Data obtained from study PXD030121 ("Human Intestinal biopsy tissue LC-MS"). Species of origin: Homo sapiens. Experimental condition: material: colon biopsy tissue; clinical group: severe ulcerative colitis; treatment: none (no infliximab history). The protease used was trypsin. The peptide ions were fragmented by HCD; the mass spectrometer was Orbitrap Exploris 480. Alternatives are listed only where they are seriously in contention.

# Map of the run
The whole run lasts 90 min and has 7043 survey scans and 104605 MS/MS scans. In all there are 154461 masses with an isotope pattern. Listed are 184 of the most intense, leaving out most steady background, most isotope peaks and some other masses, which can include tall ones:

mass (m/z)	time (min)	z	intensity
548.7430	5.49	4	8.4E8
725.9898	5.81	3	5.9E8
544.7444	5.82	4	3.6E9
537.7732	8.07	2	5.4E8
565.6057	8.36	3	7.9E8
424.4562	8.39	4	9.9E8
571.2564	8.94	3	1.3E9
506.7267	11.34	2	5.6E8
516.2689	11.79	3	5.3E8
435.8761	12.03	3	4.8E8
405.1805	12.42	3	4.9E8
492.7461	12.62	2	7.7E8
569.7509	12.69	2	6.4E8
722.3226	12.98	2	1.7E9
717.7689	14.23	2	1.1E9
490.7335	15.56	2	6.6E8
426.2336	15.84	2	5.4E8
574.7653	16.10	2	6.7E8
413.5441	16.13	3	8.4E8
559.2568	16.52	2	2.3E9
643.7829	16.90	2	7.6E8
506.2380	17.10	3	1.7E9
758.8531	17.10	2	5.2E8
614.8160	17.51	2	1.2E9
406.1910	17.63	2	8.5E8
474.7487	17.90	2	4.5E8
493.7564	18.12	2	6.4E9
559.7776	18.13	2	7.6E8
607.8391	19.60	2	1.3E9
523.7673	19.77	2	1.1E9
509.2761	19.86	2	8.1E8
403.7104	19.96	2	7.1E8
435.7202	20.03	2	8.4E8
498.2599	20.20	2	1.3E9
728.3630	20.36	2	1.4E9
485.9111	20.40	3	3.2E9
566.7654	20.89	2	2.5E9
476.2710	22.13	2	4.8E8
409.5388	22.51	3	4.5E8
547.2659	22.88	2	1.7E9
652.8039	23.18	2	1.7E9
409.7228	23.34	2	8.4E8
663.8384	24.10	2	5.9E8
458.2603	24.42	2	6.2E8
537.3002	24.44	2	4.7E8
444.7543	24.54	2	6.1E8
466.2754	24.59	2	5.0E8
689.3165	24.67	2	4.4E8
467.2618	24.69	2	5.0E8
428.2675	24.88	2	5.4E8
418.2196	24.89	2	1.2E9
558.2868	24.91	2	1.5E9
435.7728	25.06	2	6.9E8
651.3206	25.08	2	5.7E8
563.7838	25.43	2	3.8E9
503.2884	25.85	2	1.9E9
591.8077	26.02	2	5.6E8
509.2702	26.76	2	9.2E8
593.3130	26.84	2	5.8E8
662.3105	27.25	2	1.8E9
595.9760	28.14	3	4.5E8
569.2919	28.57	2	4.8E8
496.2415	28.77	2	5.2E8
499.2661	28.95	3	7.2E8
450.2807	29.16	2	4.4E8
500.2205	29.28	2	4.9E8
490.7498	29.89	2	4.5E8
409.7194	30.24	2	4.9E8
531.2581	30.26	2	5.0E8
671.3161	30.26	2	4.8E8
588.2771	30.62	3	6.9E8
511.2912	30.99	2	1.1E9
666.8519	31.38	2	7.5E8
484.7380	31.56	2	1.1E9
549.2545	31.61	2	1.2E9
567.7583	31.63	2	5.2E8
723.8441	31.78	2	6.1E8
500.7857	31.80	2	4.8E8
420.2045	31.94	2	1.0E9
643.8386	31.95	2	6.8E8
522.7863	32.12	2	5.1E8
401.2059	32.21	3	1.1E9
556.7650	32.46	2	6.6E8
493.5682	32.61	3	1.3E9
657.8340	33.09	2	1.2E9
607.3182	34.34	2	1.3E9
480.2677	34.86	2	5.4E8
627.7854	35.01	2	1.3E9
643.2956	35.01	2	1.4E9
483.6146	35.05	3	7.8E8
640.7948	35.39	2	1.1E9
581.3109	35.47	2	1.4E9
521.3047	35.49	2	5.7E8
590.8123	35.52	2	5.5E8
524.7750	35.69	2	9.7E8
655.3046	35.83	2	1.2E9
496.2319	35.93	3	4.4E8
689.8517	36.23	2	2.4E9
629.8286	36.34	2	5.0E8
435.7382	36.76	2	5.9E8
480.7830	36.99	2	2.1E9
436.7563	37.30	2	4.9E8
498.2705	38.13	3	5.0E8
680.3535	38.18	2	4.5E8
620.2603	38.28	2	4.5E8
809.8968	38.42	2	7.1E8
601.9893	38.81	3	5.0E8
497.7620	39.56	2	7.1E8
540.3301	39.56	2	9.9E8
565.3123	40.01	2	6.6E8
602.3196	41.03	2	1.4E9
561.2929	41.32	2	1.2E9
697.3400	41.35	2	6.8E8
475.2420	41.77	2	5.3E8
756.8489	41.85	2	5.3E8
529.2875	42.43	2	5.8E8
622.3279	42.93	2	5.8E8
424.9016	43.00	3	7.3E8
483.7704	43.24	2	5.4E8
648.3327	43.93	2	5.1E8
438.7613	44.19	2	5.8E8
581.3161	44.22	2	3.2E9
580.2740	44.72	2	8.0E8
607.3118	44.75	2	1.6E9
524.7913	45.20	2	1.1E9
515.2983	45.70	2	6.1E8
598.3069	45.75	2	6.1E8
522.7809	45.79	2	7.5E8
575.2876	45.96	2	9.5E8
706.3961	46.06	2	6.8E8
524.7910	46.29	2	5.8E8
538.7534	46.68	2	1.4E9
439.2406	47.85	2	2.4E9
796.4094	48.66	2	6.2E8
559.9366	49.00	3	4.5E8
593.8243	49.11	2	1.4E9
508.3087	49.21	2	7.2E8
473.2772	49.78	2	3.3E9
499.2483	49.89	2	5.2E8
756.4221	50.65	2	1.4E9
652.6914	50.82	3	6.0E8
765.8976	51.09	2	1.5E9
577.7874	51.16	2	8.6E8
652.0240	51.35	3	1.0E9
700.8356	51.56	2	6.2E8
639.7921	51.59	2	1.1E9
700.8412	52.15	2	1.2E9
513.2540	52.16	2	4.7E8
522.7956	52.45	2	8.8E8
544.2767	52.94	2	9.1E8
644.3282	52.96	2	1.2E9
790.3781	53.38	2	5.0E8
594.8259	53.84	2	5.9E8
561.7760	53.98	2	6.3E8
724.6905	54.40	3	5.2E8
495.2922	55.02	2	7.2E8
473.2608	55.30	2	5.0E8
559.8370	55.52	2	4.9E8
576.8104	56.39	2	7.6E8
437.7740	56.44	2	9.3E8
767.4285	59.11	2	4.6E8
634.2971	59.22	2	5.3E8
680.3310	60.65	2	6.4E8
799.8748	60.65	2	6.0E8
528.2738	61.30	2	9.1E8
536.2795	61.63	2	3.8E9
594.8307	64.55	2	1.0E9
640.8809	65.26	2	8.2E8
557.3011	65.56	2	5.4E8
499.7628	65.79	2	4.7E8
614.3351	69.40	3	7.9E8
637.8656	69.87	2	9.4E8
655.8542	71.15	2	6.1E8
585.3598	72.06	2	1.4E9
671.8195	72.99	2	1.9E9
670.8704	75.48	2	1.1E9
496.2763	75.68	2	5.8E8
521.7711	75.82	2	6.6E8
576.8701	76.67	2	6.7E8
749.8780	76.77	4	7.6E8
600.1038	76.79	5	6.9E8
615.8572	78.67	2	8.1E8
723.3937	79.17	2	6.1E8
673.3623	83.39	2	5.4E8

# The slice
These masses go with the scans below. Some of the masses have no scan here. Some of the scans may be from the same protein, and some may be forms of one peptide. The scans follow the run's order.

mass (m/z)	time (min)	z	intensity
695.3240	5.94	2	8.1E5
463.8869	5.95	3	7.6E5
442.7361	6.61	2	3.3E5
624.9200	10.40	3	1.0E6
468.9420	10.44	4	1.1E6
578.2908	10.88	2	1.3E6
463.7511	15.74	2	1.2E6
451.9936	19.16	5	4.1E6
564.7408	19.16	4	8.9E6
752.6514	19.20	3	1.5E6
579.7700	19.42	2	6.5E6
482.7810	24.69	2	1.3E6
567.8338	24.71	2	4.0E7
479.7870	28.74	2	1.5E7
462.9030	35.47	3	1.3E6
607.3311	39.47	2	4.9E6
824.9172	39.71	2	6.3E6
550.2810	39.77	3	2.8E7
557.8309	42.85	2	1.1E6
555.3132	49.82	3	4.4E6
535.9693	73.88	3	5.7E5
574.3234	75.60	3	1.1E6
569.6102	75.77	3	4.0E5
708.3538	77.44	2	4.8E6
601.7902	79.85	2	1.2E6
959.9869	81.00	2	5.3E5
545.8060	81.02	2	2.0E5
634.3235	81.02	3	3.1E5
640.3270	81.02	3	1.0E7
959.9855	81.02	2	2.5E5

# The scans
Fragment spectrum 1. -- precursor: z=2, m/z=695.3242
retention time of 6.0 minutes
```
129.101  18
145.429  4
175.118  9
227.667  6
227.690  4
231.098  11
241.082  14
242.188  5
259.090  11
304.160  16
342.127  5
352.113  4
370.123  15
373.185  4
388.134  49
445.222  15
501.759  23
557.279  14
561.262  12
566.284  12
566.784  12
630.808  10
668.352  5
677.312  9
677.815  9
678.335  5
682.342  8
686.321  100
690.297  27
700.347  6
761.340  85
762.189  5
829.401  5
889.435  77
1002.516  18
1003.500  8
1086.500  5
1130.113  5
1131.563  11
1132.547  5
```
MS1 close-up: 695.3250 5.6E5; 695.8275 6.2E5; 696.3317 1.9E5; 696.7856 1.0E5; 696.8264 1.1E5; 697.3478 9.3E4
Fragment annotation:
175.118,y_1
231.098,a_2
241.082,b_2-18
242.188,IK internal
259.090,b_2
304.160,y_2
370.123,b_3-18
388.134,b_3
445.222,y_7^2
501.759,y_8^2
557.279,y_9-18^2
561.262,y_4
566.284,y_9^2
566.784,y_9^2 iso1
630.808,y_10^2
682.342,b_6-18
686.321,prec-18^2
690.297,y_5
700.347,b_6
761.340,y_6
829.401,b_7
889.435,y_7
1002.516,y_8
1086.500,b_9
1131.563,y_9
Plausible peptides:
* EEEIKAEQEER (secure, 99%)

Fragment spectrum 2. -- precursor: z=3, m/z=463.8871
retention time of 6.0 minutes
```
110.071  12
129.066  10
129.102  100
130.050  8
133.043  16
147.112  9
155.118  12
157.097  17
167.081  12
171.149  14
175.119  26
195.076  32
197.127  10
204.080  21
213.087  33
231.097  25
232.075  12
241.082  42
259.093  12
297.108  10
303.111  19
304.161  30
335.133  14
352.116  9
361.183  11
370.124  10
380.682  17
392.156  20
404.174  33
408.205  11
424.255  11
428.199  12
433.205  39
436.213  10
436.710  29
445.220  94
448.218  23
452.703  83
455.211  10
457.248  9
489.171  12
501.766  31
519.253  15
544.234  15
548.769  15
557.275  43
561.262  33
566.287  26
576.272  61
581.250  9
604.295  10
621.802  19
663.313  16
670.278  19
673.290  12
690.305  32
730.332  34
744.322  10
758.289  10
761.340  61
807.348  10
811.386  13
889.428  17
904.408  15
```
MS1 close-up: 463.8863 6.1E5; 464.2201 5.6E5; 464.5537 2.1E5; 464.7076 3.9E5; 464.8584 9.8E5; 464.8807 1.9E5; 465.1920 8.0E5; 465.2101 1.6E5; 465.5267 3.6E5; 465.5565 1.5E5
The same neutral mass as scan 1, in a different charge state and at about the same time. The peaks in common include that scan's y_2, y_4, y_5, y_6, y_7, y_7^2, y_8^2 and y_9^2.
Fragment annotation:
175.119,y_1
231.097,a_2
241.082,b_2-18
259.093,b_2
304.161,y_2
370.124,b_3-18
433.205,y_3
436.213,y_7-18^2
436.710,y_7-17^2
445.220,y_7^2
501.766,y_8^2
544.234,y_4-17
557.275,y_9-18^2
561.262,y_4
566.287,y_9^2
621.802,y_10-18^2
690.305,y_5
744.322,y_6-17
761.340,y_6
811.386,b_7-18
889.428,y_7
Plausible peptides:
* EEEIKAEQEER (secure, 99%)

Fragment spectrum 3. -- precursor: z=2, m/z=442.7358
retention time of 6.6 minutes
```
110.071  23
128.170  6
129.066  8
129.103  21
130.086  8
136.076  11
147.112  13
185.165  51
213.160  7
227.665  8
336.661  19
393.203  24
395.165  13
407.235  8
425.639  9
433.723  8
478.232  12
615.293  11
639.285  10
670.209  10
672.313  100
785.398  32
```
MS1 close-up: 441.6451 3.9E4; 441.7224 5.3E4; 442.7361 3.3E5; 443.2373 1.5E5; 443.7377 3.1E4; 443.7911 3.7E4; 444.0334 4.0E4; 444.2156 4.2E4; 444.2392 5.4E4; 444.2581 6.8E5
Fragment annotation:
110.071,H immonium
129.103,y_1-18
130.086,y_1-17
147.112,y_1
185.165,a_2
213.160,b_2
336.661,y_6^2
393.203,y_7^2
395.165,GHEA internal
478.232,y_4
615.293,y_5
672.313,y_6
785.398,y_7
Plausible peptides:
* VLGHEAMK (secure, 99%)

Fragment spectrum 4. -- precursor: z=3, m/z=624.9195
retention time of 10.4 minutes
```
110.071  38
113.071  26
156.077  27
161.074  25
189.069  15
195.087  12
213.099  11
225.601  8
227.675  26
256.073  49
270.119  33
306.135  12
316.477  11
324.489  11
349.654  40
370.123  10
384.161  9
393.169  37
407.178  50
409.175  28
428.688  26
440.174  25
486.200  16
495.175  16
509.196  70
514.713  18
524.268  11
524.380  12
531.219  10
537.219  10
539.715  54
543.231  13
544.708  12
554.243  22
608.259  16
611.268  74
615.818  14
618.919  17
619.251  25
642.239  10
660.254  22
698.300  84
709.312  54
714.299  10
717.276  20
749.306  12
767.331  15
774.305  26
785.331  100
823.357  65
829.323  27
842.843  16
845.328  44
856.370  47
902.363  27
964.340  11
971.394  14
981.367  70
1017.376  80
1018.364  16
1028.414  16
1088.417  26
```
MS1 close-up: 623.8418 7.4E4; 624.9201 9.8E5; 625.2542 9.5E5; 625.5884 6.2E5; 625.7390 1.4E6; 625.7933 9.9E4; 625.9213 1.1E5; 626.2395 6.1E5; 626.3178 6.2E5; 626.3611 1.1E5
Fragment annotation:
110.071,H immonium
156.077,y_1
161.074,a_2
189.069,b_2
195.087,y_2-18
213.099,y_2
270.119,y_3
306.135,y_6^2
349.654,y_7^2
384.161,y_8-18^2
393.169,y_8^2
407.178,y_4
428.688,y_9^2
440.174,b_5
486.200,y_10^2
509.196,b_12^2
514.713,y_11^2
544.708,b_13^2
554.243,y_5
611.268,y_6
618.919,prec-18^3
619.251,prec-17^3
642.239,b_7-18
660.254,b_7
698.300,y_7
717.276,b_8
774.305,b_9
785.331,y_8
842.843,y_19^2
845.328,b_10
856.370,y_9
902.363,b_11
971.394,y_10
1017.376,b_12
1028.414,y_11
1088.417,b_13
Plausible peptides:
* GMGGHGYGGAGDASSGFHGGH (secure, 99%)

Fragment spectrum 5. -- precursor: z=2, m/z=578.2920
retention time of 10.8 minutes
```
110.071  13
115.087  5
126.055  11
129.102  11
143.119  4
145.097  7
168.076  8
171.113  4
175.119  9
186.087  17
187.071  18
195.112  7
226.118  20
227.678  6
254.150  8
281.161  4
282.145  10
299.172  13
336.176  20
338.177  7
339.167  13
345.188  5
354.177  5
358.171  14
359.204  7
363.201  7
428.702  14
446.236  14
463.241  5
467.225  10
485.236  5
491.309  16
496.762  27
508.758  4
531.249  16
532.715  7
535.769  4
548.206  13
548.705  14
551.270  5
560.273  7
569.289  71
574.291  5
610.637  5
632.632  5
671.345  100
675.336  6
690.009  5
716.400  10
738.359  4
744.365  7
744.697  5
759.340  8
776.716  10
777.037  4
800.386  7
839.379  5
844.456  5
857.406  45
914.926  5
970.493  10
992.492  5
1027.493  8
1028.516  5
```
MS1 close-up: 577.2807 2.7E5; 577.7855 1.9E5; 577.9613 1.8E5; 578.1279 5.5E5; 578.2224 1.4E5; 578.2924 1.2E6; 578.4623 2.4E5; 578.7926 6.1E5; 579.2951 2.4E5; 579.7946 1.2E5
Fragment annotation:
143.119,GI-28 internal
168.076,b_2-18
171.113,GI internal
175.119,y_1
186.087,b_2
187.071,GE internal
226.118,PQ internal
281.161,b_3-18
282.145,b_3-17
299.172,b_3
336.176,y_6^2
339.167,b_4-17
359.204,y_3
446.236,y_4
467.225,b_5-18
485.236,b_5
569.289,prec-18^2
574.291,y_5
671.345,y_6
800.386,y_7
857.406,y_8
970.493,y_9
Plausible peptides:
* QGIGEPQSPSR (secure, 99%)

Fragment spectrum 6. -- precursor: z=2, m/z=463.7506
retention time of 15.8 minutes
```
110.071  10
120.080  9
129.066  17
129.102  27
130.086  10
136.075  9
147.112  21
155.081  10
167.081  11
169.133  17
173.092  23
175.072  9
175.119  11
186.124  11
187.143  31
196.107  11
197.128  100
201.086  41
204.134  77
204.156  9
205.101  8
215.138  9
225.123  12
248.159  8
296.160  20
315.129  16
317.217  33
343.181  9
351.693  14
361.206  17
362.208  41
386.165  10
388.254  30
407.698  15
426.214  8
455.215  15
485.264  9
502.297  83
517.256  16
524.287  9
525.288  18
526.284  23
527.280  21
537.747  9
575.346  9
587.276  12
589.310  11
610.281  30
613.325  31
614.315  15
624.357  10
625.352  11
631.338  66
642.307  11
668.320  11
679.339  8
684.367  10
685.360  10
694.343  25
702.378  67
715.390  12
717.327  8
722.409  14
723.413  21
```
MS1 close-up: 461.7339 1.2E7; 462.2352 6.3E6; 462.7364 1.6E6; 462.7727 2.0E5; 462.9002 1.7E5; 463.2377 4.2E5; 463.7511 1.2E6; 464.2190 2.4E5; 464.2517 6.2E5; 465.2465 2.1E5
Fragment annotation:
129.102,y_1-18
130.086,y_1-17
147.112,y_1
173.092,AE-28 internal
186.124,y_2-18
197.128,a_2
201.086,AE internal
204.134,y_2
225.123,b_2
296.160,b_3
315.129,AEN internal
317.217,y_3
343.181,y_7-17^2
351.693,y_7^2
386.165,AENA internal
388.254,y_4
502.297,y_5
610.281,b_6
613.325,y_6-18
614.315,y_6-17
631.338,y_6
684.367,y_7-18
702.378,y_7
Plausible peptides:
* (pyro)-EIAENALGK (favoured, 75%)

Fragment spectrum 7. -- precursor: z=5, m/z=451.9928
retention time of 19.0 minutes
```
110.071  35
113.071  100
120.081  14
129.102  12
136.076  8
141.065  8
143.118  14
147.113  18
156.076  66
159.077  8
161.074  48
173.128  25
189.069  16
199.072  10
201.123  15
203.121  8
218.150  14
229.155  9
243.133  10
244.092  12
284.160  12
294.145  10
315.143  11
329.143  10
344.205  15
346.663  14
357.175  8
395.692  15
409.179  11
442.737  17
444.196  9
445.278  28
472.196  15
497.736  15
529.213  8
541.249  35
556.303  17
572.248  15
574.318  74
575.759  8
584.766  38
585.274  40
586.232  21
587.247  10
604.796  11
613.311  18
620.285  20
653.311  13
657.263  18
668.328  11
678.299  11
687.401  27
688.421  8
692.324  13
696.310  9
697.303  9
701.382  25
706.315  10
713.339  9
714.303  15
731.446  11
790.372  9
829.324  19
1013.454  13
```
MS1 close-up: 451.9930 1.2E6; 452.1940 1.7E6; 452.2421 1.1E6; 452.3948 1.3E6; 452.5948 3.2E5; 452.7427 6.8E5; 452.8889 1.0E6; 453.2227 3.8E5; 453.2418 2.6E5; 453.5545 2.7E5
Relative to scan 4, this peptide measures about 383.19 Da heavier. The peaks in common include that scan's b_2 and y_1. Moved by the same mass, divided by the ion's charge: that scan's y_3 to 653.311 (y_6 here), y_4 to 790.372 (y_7 here), y_6^2 to 497.736 (y_9^2 here), y_7^2 to 541.249 (y_10^2 here), y_8^2 to 584.766 (y_11^2 here).
Fragment annotation:
110.071,H immonium
120.081,F immonium
136.076,Y immonium
156.076,y_1
161.074,a_2
189.069,b_2
244.092,AGD internal
395.692,y_7^2
497.736,y_9^2
541.249,y_10^2
575.759,y_11-18^2
584.766,y_11^2
587.247,y_18^3
620.285,y_12^2
653.311,y_6
697.303,y_14-18^2
706.315,y_14^2
790.372,y_7
Plausible peptides:
* GMGGHGYGGAGDASSGFHGGHFVH (probable, 90%)

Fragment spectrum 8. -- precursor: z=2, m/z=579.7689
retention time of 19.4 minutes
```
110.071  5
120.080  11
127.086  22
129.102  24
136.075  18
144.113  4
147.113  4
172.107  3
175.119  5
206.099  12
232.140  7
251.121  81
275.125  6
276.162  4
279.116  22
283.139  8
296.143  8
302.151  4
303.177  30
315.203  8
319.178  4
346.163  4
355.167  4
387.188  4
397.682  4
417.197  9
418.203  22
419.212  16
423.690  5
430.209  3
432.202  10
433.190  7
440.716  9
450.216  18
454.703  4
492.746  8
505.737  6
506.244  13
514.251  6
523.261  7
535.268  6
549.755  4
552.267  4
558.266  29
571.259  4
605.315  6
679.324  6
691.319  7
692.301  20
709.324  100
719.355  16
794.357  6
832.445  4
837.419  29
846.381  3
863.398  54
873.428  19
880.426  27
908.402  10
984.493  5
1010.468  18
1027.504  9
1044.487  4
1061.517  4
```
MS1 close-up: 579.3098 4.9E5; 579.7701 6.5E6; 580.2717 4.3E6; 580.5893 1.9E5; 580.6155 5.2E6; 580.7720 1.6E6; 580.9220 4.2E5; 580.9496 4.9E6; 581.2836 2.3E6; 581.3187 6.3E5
Fragment annotation:
120.080,F immonium
136.075,Y immonium
175.119,y_1
232.140,y_2
251.121,a_2
279.116,b_2
303.177,y_3
319.178,FK(carb) internal
346.163,y_6-18^2
355.167,y_6^2
418.203,y_4
432.202,b_3-18
433.190,b_3-17
440.716,y_7^2
450.216,b_3
505.737,y_8-17^2
514.251,y_8^2
571.259,prec-17^2
691.319,y_6-18
692.301,y_6-17
709.324,y_6
863.398,y_7-17
880.426,y_7
1010.468,y_8-17
Plausible peptides:
* MFK(carb)QYDAGR (probable, 90%)

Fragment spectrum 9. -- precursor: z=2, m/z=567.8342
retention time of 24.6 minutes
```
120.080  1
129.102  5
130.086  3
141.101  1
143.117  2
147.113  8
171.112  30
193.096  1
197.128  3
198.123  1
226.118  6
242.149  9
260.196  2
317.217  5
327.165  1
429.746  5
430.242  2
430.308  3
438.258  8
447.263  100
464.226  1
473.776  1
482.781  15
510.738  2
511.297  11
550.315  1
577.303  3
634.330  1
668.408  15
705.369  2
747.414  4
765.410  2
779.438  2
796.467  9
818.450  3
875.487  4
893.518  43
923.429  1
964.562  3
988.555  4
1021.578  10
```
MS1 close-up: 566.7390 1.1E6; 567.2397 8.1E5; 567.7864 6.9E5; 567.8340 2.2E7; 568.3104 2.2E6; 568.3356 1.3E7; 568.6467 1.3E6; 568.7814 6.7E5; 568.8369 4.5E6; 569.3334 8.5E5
Fragment annotation:
129.102,y_1-18
130.086,y_1-17
143.117,a_2
147.113,y_1
171.112,b_2
198.123,PQ-28 internal
226.118,PQ internal
242.149,b_3
260.196,y_2
317.217,y_3
327.165,PQT internal
438.258,y_8-18^2
447.263,y_8^2
464.226,PQTH internal
473.776,y_9-18^2
482.781,y_9^2
511.297,y_10^2
634.330,PQTHLG internal
668.408,y_6
705.369,b_7
779.438,y_7-17
796.467,y_7
818.450,b_8
893.518,y_8
964.562,y_9
988.555,b_10
1021.578,y_10
Plausible peptides:
* LGAPQTHLGLK (secure, 99%)

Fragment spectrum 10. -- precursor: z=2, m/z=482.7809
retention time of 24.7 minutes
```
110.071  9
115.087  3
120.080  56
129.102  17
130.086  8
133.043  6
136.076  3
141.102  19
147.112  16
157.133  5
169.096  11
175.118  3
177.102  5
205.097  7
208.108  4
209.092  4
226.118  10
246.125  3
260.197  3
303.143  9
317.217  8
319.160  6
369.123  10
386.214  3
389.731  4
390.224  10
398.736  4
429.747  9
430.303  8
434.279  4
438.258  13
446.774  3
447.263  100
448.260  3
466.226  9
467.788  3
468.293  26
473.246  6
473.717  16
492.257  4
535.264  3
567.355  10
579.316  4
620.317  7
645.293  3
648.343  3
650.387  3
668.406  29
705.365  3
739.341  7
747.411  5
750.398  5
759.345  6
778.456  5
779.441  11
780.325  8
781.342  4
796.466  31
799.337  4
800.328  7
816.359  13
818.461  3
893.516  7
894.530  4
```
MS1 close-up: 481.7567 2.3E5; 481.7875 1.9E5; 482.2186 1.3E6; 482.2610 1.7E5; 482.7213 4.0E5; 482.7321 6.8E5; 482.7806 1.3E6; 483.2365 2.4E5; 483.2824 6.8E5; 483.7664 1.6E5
Compared with scan 9, the neutral mass is about 170.11 Da lighter. The two peak together, so the shorter may have broken off the longer in the ion source. The peaks in common include that scan's y_1, y_2, y_3, y_6, y_7, y_8 and y_8^2. Shifted by that mass: that scan's b_7 to 535.264 (b_5 here), b_8 to 648.343 (b_6 here).
Fragment annotation:
110.071,H immonium
129.102,y_1-18
130.086,y_1-17
141.102,a_2
147.112,y_1
169.096,b_2
226.118,PQ internal
260.197,y_2
317.217,y_3
389.731,y_7-18^2
390.224,y_7-17^2
398.736,y_7^2
430.303,y_4
438.258,y_8-18^2
447.263,y_8^2
535.264,b_5
567.355,y_5
648.343,b_6
668.406,y_6
705.365,b_7
778.456,y_7-18
779.441,y_7-17
796.466,y_7
893.516,y_8
Plausible peptides:
* APQTHLGLK (secure, 99%)

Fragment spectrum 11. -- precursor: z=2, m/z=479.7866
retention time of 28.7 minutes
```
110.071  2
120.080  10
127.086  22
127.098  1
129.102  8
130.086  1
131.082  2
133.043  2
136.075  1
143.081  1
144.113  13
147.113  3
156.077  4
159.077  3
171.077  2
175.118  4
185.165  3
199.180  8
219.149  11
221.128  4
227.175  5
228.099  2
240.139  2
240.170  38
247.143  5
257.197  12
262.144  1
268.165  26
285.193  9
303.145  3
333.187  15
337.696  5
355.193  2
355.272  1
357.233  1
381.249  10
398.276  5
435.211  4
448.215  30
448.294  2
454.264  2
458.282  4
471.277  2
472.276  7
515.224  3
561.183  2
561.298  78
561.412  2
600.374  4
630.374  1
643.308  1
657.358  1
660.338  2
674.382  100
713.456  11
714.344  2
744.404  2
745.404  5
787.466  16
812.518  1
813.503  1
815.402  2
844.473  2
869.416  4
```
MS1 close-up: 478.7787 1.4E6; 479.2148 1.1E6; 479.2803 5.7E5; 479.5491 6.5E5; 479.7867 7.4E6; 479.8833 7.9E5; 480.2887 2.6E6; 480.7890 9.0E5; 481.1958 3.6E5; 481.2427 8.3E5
Fragment annotation:
129.102,y_1-18
130.086,y_1-17
147.113,y_1
199.180,LL-28 internal
227.175,LL internal
257.197,a_3
262.144,y_2
268.165,b_3-17
285.193,b_3
337.696,y_5^2
381.249,b_4-17
398.276,b_4
448.215,y_3
471.277,prec-17^2
561.298,y_4
657.358,y_5-17
674.382,y_5
Plausible peptides:
* KGVLLWDK (probable, 90%)

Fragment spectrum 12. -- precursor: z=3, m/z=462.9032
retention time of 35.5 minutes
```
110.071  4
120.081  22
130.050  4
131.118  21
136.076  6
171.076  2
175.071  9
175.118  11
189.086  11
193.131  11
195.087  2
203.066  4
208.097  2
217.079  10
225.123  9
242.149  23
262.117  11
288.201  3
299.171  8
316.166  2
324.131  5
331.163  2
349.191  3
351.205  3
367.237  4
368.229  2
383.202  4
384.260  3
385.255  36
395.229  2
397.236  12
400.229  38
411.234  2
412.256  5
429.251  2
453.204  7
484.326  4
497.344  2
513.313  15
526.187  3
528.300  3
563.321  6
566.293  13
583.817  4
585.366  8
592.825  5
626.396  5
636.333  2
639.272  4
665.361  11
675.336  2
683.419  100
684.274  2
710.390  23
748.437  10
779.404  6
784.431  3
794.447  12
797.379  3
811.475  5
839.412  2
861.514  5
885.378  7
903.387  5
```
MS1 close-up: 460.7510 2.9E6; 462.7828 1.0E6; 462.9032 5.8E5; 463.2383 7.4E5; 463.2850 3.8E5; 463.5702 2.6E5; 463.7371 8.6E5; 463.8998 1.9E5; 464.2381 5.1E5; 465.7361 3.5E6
Fragment annotation:
110.071,H immonium
136.076,Y immonium
175.071,a_2
175.118,y_1
193.131,y_3^2
203.066,b_2
288.201,y_2
324.131,EGH internal
368.229,y_3-17
385.255,y_3
484.326,y_4
526.187,b_5
528.300,y_9^2
583.817,y_10-18^2
585.366,y_5
592.825,y_10^2
636.333,y_11^2
639.272,b_6
748.437,y_6
861.514,y_7
885.378,b_8-18
903.387,b_8
Plausible peptides:
* DSEGHLYTVPIR (secure, 99%)

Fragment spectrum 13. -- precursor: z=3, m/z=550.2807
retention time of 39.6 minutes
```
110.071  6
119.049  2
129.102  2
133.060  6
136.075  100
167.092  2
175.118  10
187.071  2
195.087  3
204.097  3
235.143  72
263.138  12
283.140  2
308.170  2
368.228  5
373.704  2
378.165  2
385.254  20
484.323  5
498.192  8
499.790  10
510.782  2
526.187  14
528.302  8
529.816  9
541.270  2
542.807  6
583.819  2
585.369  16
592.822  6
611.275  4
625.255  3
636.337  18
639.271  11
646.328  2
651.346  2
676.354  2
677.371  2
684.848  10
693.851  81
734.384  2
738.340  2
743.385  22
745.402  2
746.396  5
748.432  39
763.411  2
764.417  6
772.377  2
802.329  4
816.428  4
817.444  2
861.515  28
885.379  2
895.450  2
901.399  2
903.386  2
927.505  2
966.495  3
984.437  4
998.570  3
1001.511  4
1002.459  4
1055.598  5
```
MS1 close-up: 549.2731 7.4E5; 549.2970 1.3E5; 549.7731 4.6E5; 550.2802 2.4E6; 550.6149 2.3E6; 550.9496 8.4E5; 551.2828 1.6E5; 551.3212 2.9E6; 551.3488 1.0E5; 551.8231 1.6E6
Compared with scan 12, the neutral mass is about 262.13 Da heavier. Shared peaks include that scan's y_3, y_4, y_5, y_6, y_7, y_9^2, y_10^2 and y_11^2. Moved by the same mass: that scan's b_6 to 901.399 (b_8 here).
Fragment annotation:
110.071,H immonium
136.075,Y immonium
167.092,GH-28 internal
175.118,y_1
187.071,EG internal
195.087,GH internal
235.143,a_2
263.138,b_2
308.170,GHL internal
368.228,y_3-17
378.165,b_3
385.254,y_3
484.323,y_4
499.790,y_8^2
528.302,y_9^2
583.819,y_10-18^2
585.369,y_5
592.822,y_10^2
636.337,y_11^2
684.848,y_12-18^2
693.851,y_12^2
734.384,y_13-18^2
743.385,y_13^2
748.432,y_6
861.515,y_7
901.399,b_8
998.570,y_8
1055.598,y_9
Plausible peptides:
* YVDSEGHLYTVPIR (secure, 99%)

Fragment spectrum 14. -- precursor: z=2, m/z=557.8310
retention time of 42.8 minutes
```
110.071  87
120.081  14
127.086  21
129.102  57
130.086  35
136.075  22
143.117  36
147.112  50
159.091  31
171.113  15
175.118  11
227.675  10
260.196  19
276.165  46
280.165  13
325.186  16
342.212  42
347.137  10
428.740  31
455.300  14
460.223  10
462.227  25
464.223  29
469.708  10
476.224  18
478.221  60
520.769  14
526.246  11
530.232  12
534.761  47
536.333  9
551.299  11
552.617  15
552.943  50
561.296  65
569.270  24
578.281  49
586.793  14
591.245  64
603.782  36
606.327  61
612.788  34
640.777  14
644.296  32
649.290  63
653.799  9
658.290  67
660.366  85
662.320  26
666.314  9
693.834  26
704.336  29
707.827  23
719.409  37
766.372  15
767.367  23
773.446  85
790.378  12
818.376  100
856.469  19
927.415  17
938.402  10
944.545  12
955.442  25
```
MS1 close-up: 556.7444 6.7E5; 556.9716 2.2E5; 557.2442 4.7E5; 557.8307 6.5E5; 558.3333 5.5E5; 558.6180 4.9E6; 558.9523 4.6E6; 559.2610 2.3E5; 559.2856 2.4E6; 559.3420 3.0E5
Fragment annotation:
143.117,a_2
171.113,b_2
175.118,y_1
276.165,y_2
325.186,b_3-17
342.212,b_3
455.300,b_4
462.227,y_4
561.296,y_5
660.366,y_6
773.446,y_7
944.545,y_8
Plausible peptides:
* GIK(carb)LVVADTR (probable, 90%)

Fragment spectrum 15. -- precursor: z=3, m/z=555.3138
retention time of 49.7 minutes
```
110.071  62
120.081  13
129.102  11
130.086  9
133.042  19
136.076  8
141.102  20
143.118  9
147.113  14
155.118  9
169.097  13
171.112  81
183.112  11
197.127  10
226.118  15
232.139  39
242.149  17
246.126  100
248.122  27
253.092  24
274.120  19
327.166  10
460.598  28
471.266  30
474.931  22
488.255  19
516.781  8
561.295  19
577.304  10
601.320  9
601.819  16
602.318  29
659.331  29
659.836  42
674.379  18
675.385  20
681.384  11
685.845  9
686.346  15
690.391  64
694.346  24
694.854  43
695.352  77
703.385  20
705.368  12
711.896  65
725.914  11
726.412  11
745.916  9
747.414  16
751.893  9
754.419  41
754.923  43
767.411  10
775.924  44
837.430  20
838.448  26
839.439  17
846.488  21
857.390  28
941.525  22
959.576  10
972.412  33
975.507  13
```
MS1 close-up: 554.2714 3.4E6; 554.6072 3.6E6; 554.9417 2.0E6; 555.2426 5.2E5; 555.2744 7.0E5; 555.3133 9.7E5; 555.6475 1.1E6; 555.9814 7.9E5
Fragment annotation:
110.071,H immonium
129.102,y_1-18
130.086,y_1-17
143.118,a_2
147.113,y_1
171.112,b_2
226.118,GAP internal
242.149,b_3
327.166,PQT internal
474.931,y_12^3
488.255,y_4-17
577.304,PQTHL internal
703.385,y_12-17^2
705.368,b_7
711.896,y_12^2
747.414,y_13^2
767.411,y_14-17^2
775.924,y_14^2
846.488,y_7
959.576,y_8
Plausible peptides:
* LGAPQTHLGLK(carb)NMIK (outside chance, 30%)

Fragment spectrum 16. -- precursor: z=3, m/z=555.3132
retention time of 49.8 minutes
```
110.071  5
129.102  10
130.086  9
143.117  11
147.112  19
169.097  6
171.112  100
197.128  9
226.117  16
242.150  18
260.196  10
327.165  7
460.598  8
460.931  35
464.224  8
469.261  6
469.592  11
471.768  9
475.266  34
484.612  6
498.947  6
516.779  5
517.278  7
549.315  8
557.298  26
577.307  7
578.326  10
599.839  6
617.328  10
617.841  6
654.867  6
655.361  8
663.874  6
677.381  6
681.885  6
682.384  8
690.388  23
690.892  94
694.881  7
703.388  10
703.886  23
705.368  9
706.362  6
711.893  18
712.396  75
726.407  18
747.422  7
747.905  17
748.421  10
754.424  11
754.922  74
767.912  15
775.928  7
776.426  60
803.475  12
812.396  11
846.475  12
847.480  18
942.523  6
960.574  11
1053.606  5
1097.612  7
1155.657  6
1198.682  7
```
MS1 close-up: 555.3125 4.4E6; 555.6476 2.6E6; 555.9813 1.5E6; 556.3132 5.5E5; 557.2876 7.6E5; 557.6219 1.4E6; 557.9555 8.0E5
Against scan 9, this peptide measures about 529.26 Da heavier. Shared peaks include scan 9's b_2, b_3, b_7, y_1 and y_2. Shifted by that mass, divided by the ion's charge: scan 9's y_3 to 846.475 (y_7 here), y_8^2 to 711.893 (y_12^2 here), y_9^2 to 747.422 (y_13^2 here), y_10^2 to 775.928 (y_14^2 here).
Fragment annotation:
110.071,H immonium
129.102,y_1-18
130.086,y_1-17
143.117,a_2
147.112,y_1
171.112,b_2
226.117,GAP internal
242.150,b_3
260.196,y_2
327.165,PQT internal
464.224,PQTH internal
471.768,y_8-17^2
549.315,prec-18^3
577.307,PQTHL internal
654.867,y_11-17^2
703.388,y_12-17^2
705.368,b_7
711.893,y_12^2
747.422,y_13^2
775.928,y_14^2
846.475,y_7
Plausible peptides:
* LGAPQTHLGLK(carb)NMIK (favoured, 80%)

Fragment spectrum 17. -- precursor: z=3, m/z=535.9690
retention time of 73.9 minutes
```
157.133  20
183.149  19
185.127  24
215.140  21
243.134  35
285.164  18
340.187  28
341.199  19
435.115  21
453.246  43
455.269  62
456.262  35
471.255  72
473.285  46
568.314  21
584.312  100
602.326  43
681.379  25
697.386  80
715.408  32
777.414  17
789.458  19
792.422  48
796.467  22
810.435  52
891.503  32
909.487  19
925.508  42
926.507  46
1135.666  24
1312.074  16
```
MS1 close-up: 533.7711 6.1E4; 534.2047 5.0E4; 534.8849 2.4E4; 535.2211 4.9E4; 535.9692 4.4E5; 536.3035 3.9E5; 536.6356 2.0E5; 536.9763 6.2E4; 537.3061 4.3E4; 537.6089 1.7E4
Fragment annotation:
157.133,a_2
185.127,b_2
215.140,LE-28 internal
243.134,LE internal
285.164,y_2-18
340.187,PLE internal
453.246,b_5-18
455.269,y_4-18
456.262,y_4-17
471.255,b_5
473.285,y_4
568.314,b_6
584.312,y_5
697.386,y_6
792.422,b_8-18
796.467,y_7
810.435,b_8
891.503,b_9-18
909.487,b_9
925.508,y_8
926.507,y_8 iso1
Plausible peptides:
* LAGTQPLEVLE(-h2o)AVQR (uncertain, 45%)
* LAGTQPLE(-h2o)VLEAVQR (outside chance, 10%)
Same sequence; the site is what is uncertain.

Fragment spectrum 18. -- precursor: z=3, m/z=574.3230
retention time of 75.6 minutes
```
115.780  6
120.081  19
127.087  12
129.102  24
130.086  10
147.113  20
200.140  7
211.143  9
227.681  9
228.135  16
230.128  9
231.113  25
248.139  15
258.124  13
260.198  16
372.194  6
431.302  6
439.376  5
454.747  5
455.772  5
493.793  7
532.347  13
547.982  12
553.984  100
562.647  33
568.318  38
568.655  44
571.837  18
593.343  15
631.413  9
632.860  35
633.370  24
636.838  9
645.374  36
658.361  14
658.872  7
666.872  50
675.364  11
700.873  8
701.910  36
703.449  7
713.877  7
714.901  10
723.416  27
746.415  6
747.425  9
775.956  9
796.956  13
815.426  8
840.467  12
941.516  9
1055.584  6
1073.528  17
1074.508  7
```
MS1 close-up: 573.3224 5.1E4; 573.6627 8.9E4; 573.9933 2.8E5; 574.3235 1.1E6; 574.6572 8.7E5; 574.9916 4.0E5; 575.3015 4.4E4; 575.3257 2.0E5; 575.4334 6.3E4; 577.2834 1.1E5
Fragment annotation:
120.081,F immonium
129.102,y_1-18
130.086,y_1-17
147.113,y_1
248.139,a_2
258.124,b_2-18
260.198,y_2
372.194,b_3-17
431.302,y_3
532.347,y_4
568.318,prec-18^3
568.655,prec-17^3
593.343,y_9^2
631.413,y_5
636.838,b_10-18^2
658.361,y_10-17^2
666.872,y_10^2
675.364,b_5-17
714.901,y_11-17^2
723.416,y_11^2
796.956,y_12^2
1073.528,b_8-17
Plausible peptides:
* QFLFRPWDVTK(carb)LK (probable, 90%)

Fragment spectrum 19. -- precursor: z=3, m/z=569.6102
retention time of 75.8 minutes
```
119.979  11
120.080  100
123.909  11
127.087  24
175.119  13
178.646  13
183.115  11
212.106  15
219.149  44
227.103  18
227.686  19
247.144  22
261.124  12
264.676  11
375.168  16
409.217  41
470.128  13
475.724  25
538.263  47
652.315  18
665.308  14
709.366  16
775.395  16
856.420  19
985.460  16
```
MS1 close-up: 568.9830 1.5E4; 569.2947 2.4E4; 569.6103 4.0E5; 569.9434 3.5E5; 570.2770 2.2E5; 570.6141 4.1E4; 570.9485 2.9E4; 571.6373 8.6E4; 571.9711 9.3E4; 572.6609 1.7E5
Fragment annotation:
120.080,F immonium
175.119,y_1
219.149,a_2
247.144,b_2
261.124,y_4-17^2
375.168,NPY internal
409.217,y_3
538.263,y_4
665.308,y_10-17^2
709.366,y_5
856.420,y_6
985.460,y_7
Plausible peptides:
* VFNPYTEFK(carb)EFSR (probable, 90%)

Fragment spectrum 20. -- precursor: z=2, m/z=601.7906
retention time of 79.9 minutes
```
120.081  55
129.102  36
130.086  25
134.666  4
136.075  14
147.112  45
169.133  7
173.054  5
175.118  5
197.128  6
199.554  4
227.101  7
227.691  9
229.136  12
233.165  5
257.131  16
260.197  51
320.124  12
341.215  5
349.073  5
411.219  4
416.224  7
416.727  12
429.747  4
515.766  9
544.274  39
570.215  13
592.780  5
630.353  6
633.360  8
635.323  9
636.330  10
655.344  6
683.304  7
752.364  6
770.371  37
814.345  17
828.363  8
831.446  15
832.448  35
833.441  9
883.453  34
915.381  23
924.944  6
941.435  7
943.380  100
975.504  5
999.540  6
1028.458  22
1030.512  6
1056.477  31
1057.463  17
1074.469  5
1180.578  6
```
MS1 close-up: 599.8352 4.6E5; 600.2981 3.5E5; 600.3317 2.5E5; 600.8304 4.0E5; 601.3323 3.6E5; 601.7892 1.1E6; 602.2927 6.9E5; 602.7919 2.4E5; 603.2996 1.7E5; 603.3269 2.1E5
Fragment annotation:
120.081,F immonium
129.102,y_1-18
130.086,y_1-17
147.112,y_1
173.054,b_2
260.197,y_2
320.124,b_3
515.766,y_8^2
544.274,y_9^2
570.215,b_5
592.780,prec-18^2
633.360,y_5
683.304,b_6
752.364,y_6-18
770.371,y_6
814.345,b_7
883.453,y_7
915.381,a_8
943.380,b_8
1030.512,y_8
1056.477,b_9
Plausible peptides:
* DGFIDLMELK and a sodium ion in place of a proton (+21.982 Da), position not fixed by the fragments (probable, 90%)

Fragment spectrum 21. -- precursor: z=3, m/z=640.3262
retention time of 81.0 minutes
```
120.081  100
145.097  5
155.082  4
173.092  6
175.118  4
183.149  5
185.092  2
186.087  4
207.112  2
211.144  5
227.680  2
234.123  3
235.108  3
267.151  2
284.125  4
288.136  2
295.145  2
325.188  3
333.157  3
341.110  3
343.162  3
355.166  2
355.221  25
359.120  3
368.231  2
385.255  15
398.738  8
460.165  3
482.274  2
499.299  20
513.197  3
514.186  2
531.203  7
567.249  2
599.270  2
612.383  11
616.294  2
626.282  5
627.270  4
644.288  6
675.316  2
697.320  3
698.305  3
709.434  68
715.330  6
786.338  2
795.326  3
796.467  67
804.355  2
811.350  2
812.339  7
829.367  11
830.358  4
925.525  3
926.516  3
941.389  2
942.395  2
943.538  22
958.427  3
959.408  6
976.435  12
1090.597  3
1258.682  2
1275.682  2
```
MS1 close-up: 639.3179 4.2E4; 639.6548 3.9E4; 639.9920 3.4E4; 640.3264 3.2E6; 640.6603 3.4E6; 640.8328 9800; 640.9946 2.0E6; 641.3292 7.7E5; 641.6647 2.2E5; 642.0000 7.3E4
Fragment annotation:
120.081,F immonium
145.097,a_2
155.082,b_2-18
173.092,b_2
175.118,y_1
183.149,PL-28 internal
185.092,SP internal
186.087,AN internal
207.112,FS-28 internal
211.144,PL internal
235.108,FS internal
267.151,FF-28 internal
284.125,b_3-18
295.145,FF internal
325.188,PLN internal
333.157,ANF internal
341.110,END-18 internal
343.162,NDI internal
355.221,y_6^2
359.120,END internal
368.231,y_3-17
385.255,y_3
398.738,y_7^2
460.165,TEND internal
482.274,y_4-17
499.299,y_4
513.197,b_5-18
531.203,b_5
612.383,y_5
616.294,a_6
626.282,b_6-18
644.288,b_6
697.320,b_7-18
698.305,b_7-17
709.434,y_6
715.330,b_7
796.467,y_7
811.350,b_8-18
812.339,b_8-17
829.367,b_8
925.525,y_8-18
926.516,y_8-17
943.538,y_8
958.427,b_9-18
959.408,b_9-17
976.435,b_9
1090.597,y_9
1275.682,y_11
Plausible peptides:
* ATENDIANFFSPLNPIR (secure, 99%)

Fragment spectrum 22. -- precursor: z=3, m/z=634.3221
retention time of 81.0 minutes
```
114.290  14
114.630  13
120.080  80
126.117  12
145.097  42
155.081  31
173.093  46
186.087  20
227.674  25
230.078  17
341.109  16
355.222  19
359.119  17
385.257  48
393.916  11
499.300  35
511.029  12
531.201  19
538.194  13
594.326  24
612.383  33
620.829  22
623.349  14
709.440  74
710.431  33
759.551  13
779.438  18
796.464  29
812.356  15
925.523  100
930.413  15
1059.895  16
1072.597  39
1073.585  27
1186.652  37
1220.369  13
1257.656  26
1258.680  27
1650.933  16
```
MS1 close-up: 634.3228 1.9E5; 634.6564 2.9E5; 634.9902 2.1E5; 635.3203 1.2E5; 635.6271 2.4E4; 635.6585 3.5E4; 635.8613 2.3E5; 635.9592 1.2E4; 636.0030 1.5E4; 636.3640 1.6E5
Fragment annotation:
120.080,F immonium
145.097,a_2
155.081,b_2-18
173.093,b_2
186.087,AN internal
230.078,ND internal
341.109,END-18 internal
355.222,y_6^2
359.119,END internal
385.257,y_3
499.300,y_4
531.201,b_5
612.383,y_5
620.829,y_11-17^2
709.440,y_6
925.523,y_8
1072.597,y_9
1186.652,y_10
Plausible peptides:
* ATENDIANFFS(-h2o)PLNPIR (uncertain, 40%)

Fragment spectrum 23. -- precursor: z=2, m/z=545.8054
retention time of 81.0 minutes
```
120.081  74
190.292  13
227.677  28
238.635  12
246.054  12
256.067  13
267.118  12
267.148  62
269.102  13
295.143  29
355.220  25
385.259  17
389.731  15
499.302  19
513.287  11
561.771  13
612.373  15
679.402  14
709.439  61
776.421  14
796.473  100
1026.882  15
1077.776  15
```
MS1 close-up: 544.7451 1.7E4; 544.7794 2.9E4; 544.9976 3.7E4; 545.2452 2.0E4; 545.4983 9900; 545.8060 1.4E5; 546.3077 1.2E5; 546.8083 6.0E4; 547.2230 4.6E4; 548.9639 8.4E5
Relative to scan 21, the neutral mass is about 828.36 Da lighter. The two peak together, so the shorter may have broken off the longer in the ion source. Shared peaks include that scan's y_3, y_4, y_6, y_6^2 and y_7.
Fragment annotation:
120.081,F immonium
267.148,a_2
295.143,b_2
355.220,y_6^2
385.259,y_3
389.731,y_7-18^2
499.302,y_4
709.439,y_6
796.473,y_7
Plausible peptides:
* FFSPLNPIR (secure, 99%)

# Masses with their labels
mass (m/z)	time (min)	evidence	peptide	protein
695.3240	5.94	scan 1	EEEIKAEQEER	EFHD2
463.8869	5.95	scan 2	EEEIKAEQEER	EFHD2
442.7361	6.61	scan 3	VLGHEAMK	UBA1
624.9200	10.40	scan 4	GMGGHGYGGAGDASSGFHGGH	HNRNPH3
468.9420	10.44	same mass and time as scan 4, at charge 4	GMGGHGYGGAGDASSGFHGGH	HNRNPH3
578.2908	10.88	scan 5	QGIGEPQSPSR	EFHD2
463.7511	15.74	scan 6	(pyro)-EIAENALGK (uncertain)	HNRNPH3, if the peptide is right
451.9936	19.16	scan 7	GMGGHGYGGAGDASSGFHGGHFVH	HNRNPH3
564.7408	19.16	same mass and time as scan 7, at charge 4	GMGGHGYGGAGDASSGFHGGHFVH	HNRNPH3
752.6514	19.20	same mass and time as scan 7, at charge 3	GMGGHGYGGAGDASSGFHGGHFVH	HNRNPH3
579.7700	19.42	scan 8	MFK(carb)QYDAGR	EFHD2
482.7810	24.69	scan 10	APQTHLGLK	EFHD2 (or a close relative)
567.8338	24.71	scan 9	LGAPQTHLGLK	EFHD2 (or a close relative)
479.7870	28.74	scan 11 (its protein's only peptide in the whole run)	KGVLLWDK	NT5DC3 (rests on one peptide)
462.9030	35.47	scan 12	DSEGHLYTVPIR	CAV1
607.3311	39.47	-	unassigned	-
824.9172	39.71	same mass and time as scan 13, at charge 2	YVDSEGHLYTVPIR	CAV1
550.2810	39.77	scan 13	YVDSEGHLYTVPIR	CAV1
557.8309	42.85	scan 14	GIK(carb)LVVADTR	UBA1
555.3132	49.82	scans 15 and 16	LGAPQTHLGLK(carb)NMIK (uncertain)	EFHD2, if the peptide is right
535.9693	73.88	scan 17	LAGTQPLEVLE(-h2o)AVQR (only a guess)	UBA1, if the peptide is right
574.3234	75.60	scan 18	QFLFRPWDVTK(carb)LK	UBA1
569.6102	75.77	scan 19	VFNPYTEFK(carb)EFSR	EFHD2
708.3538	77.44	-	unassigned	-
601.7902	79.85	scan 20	DGFIDLMELK with a sodium ion in place of a proton (+21.982 Da) (unlocalised)	EFHD2 (or a close relative)
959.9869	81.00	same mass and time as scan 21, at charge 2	ATENDIANFFSPLNPIR	HNRNPH3
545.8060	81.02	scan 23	FFSPLNPIR	HNRNPH3
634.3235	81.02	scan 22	ATENDIANFFS(-h2o)PLNPIR (only a guess)	HNRNPH3, if the peptide is right
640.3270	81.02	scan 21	ATENDIANFFSPLNPIR	HNRNPH3
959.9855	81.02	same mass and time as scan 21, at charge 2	ATENDIANFFSPLNPIR	HNRNPH3

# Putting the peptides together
- Scans 1, 2, 5, 8, 9, 10, 19 and 20: 7 peptides of EF-hand domain-containing protein D2 (EFHD2, Q96C19). These scans cover residues 67-77, 79-91, 100-118, 124-134 and 208-218 of its 240 residues. 3 of the peptides could also come from a close relative. Scans 15 and 16 may belong here too.
- Scans 3, 14 and 18: 3 peptides of Ubiquitin-like modifier-activating enzyme 1 (UBA1, P22314). These scans cover residues 61-68, 183-192 and 516-528 of its 1058 residues. Scan 17 may belong here too.
- Scans 4, 7, 21 and 23: 4 peptides of Heterogeneous nuclear ribonucleoprotein H3 (HNRNPH3, P31942). These scans cover residues 175-198 and 206-222 of its 346 residues. Scans 6 and 22 may belong here too.
- Scans 12 and 13: 2 peptides of Caveolin-1 (CAV1, Q03135). These scans cover residues 6-19 of its 178 residues.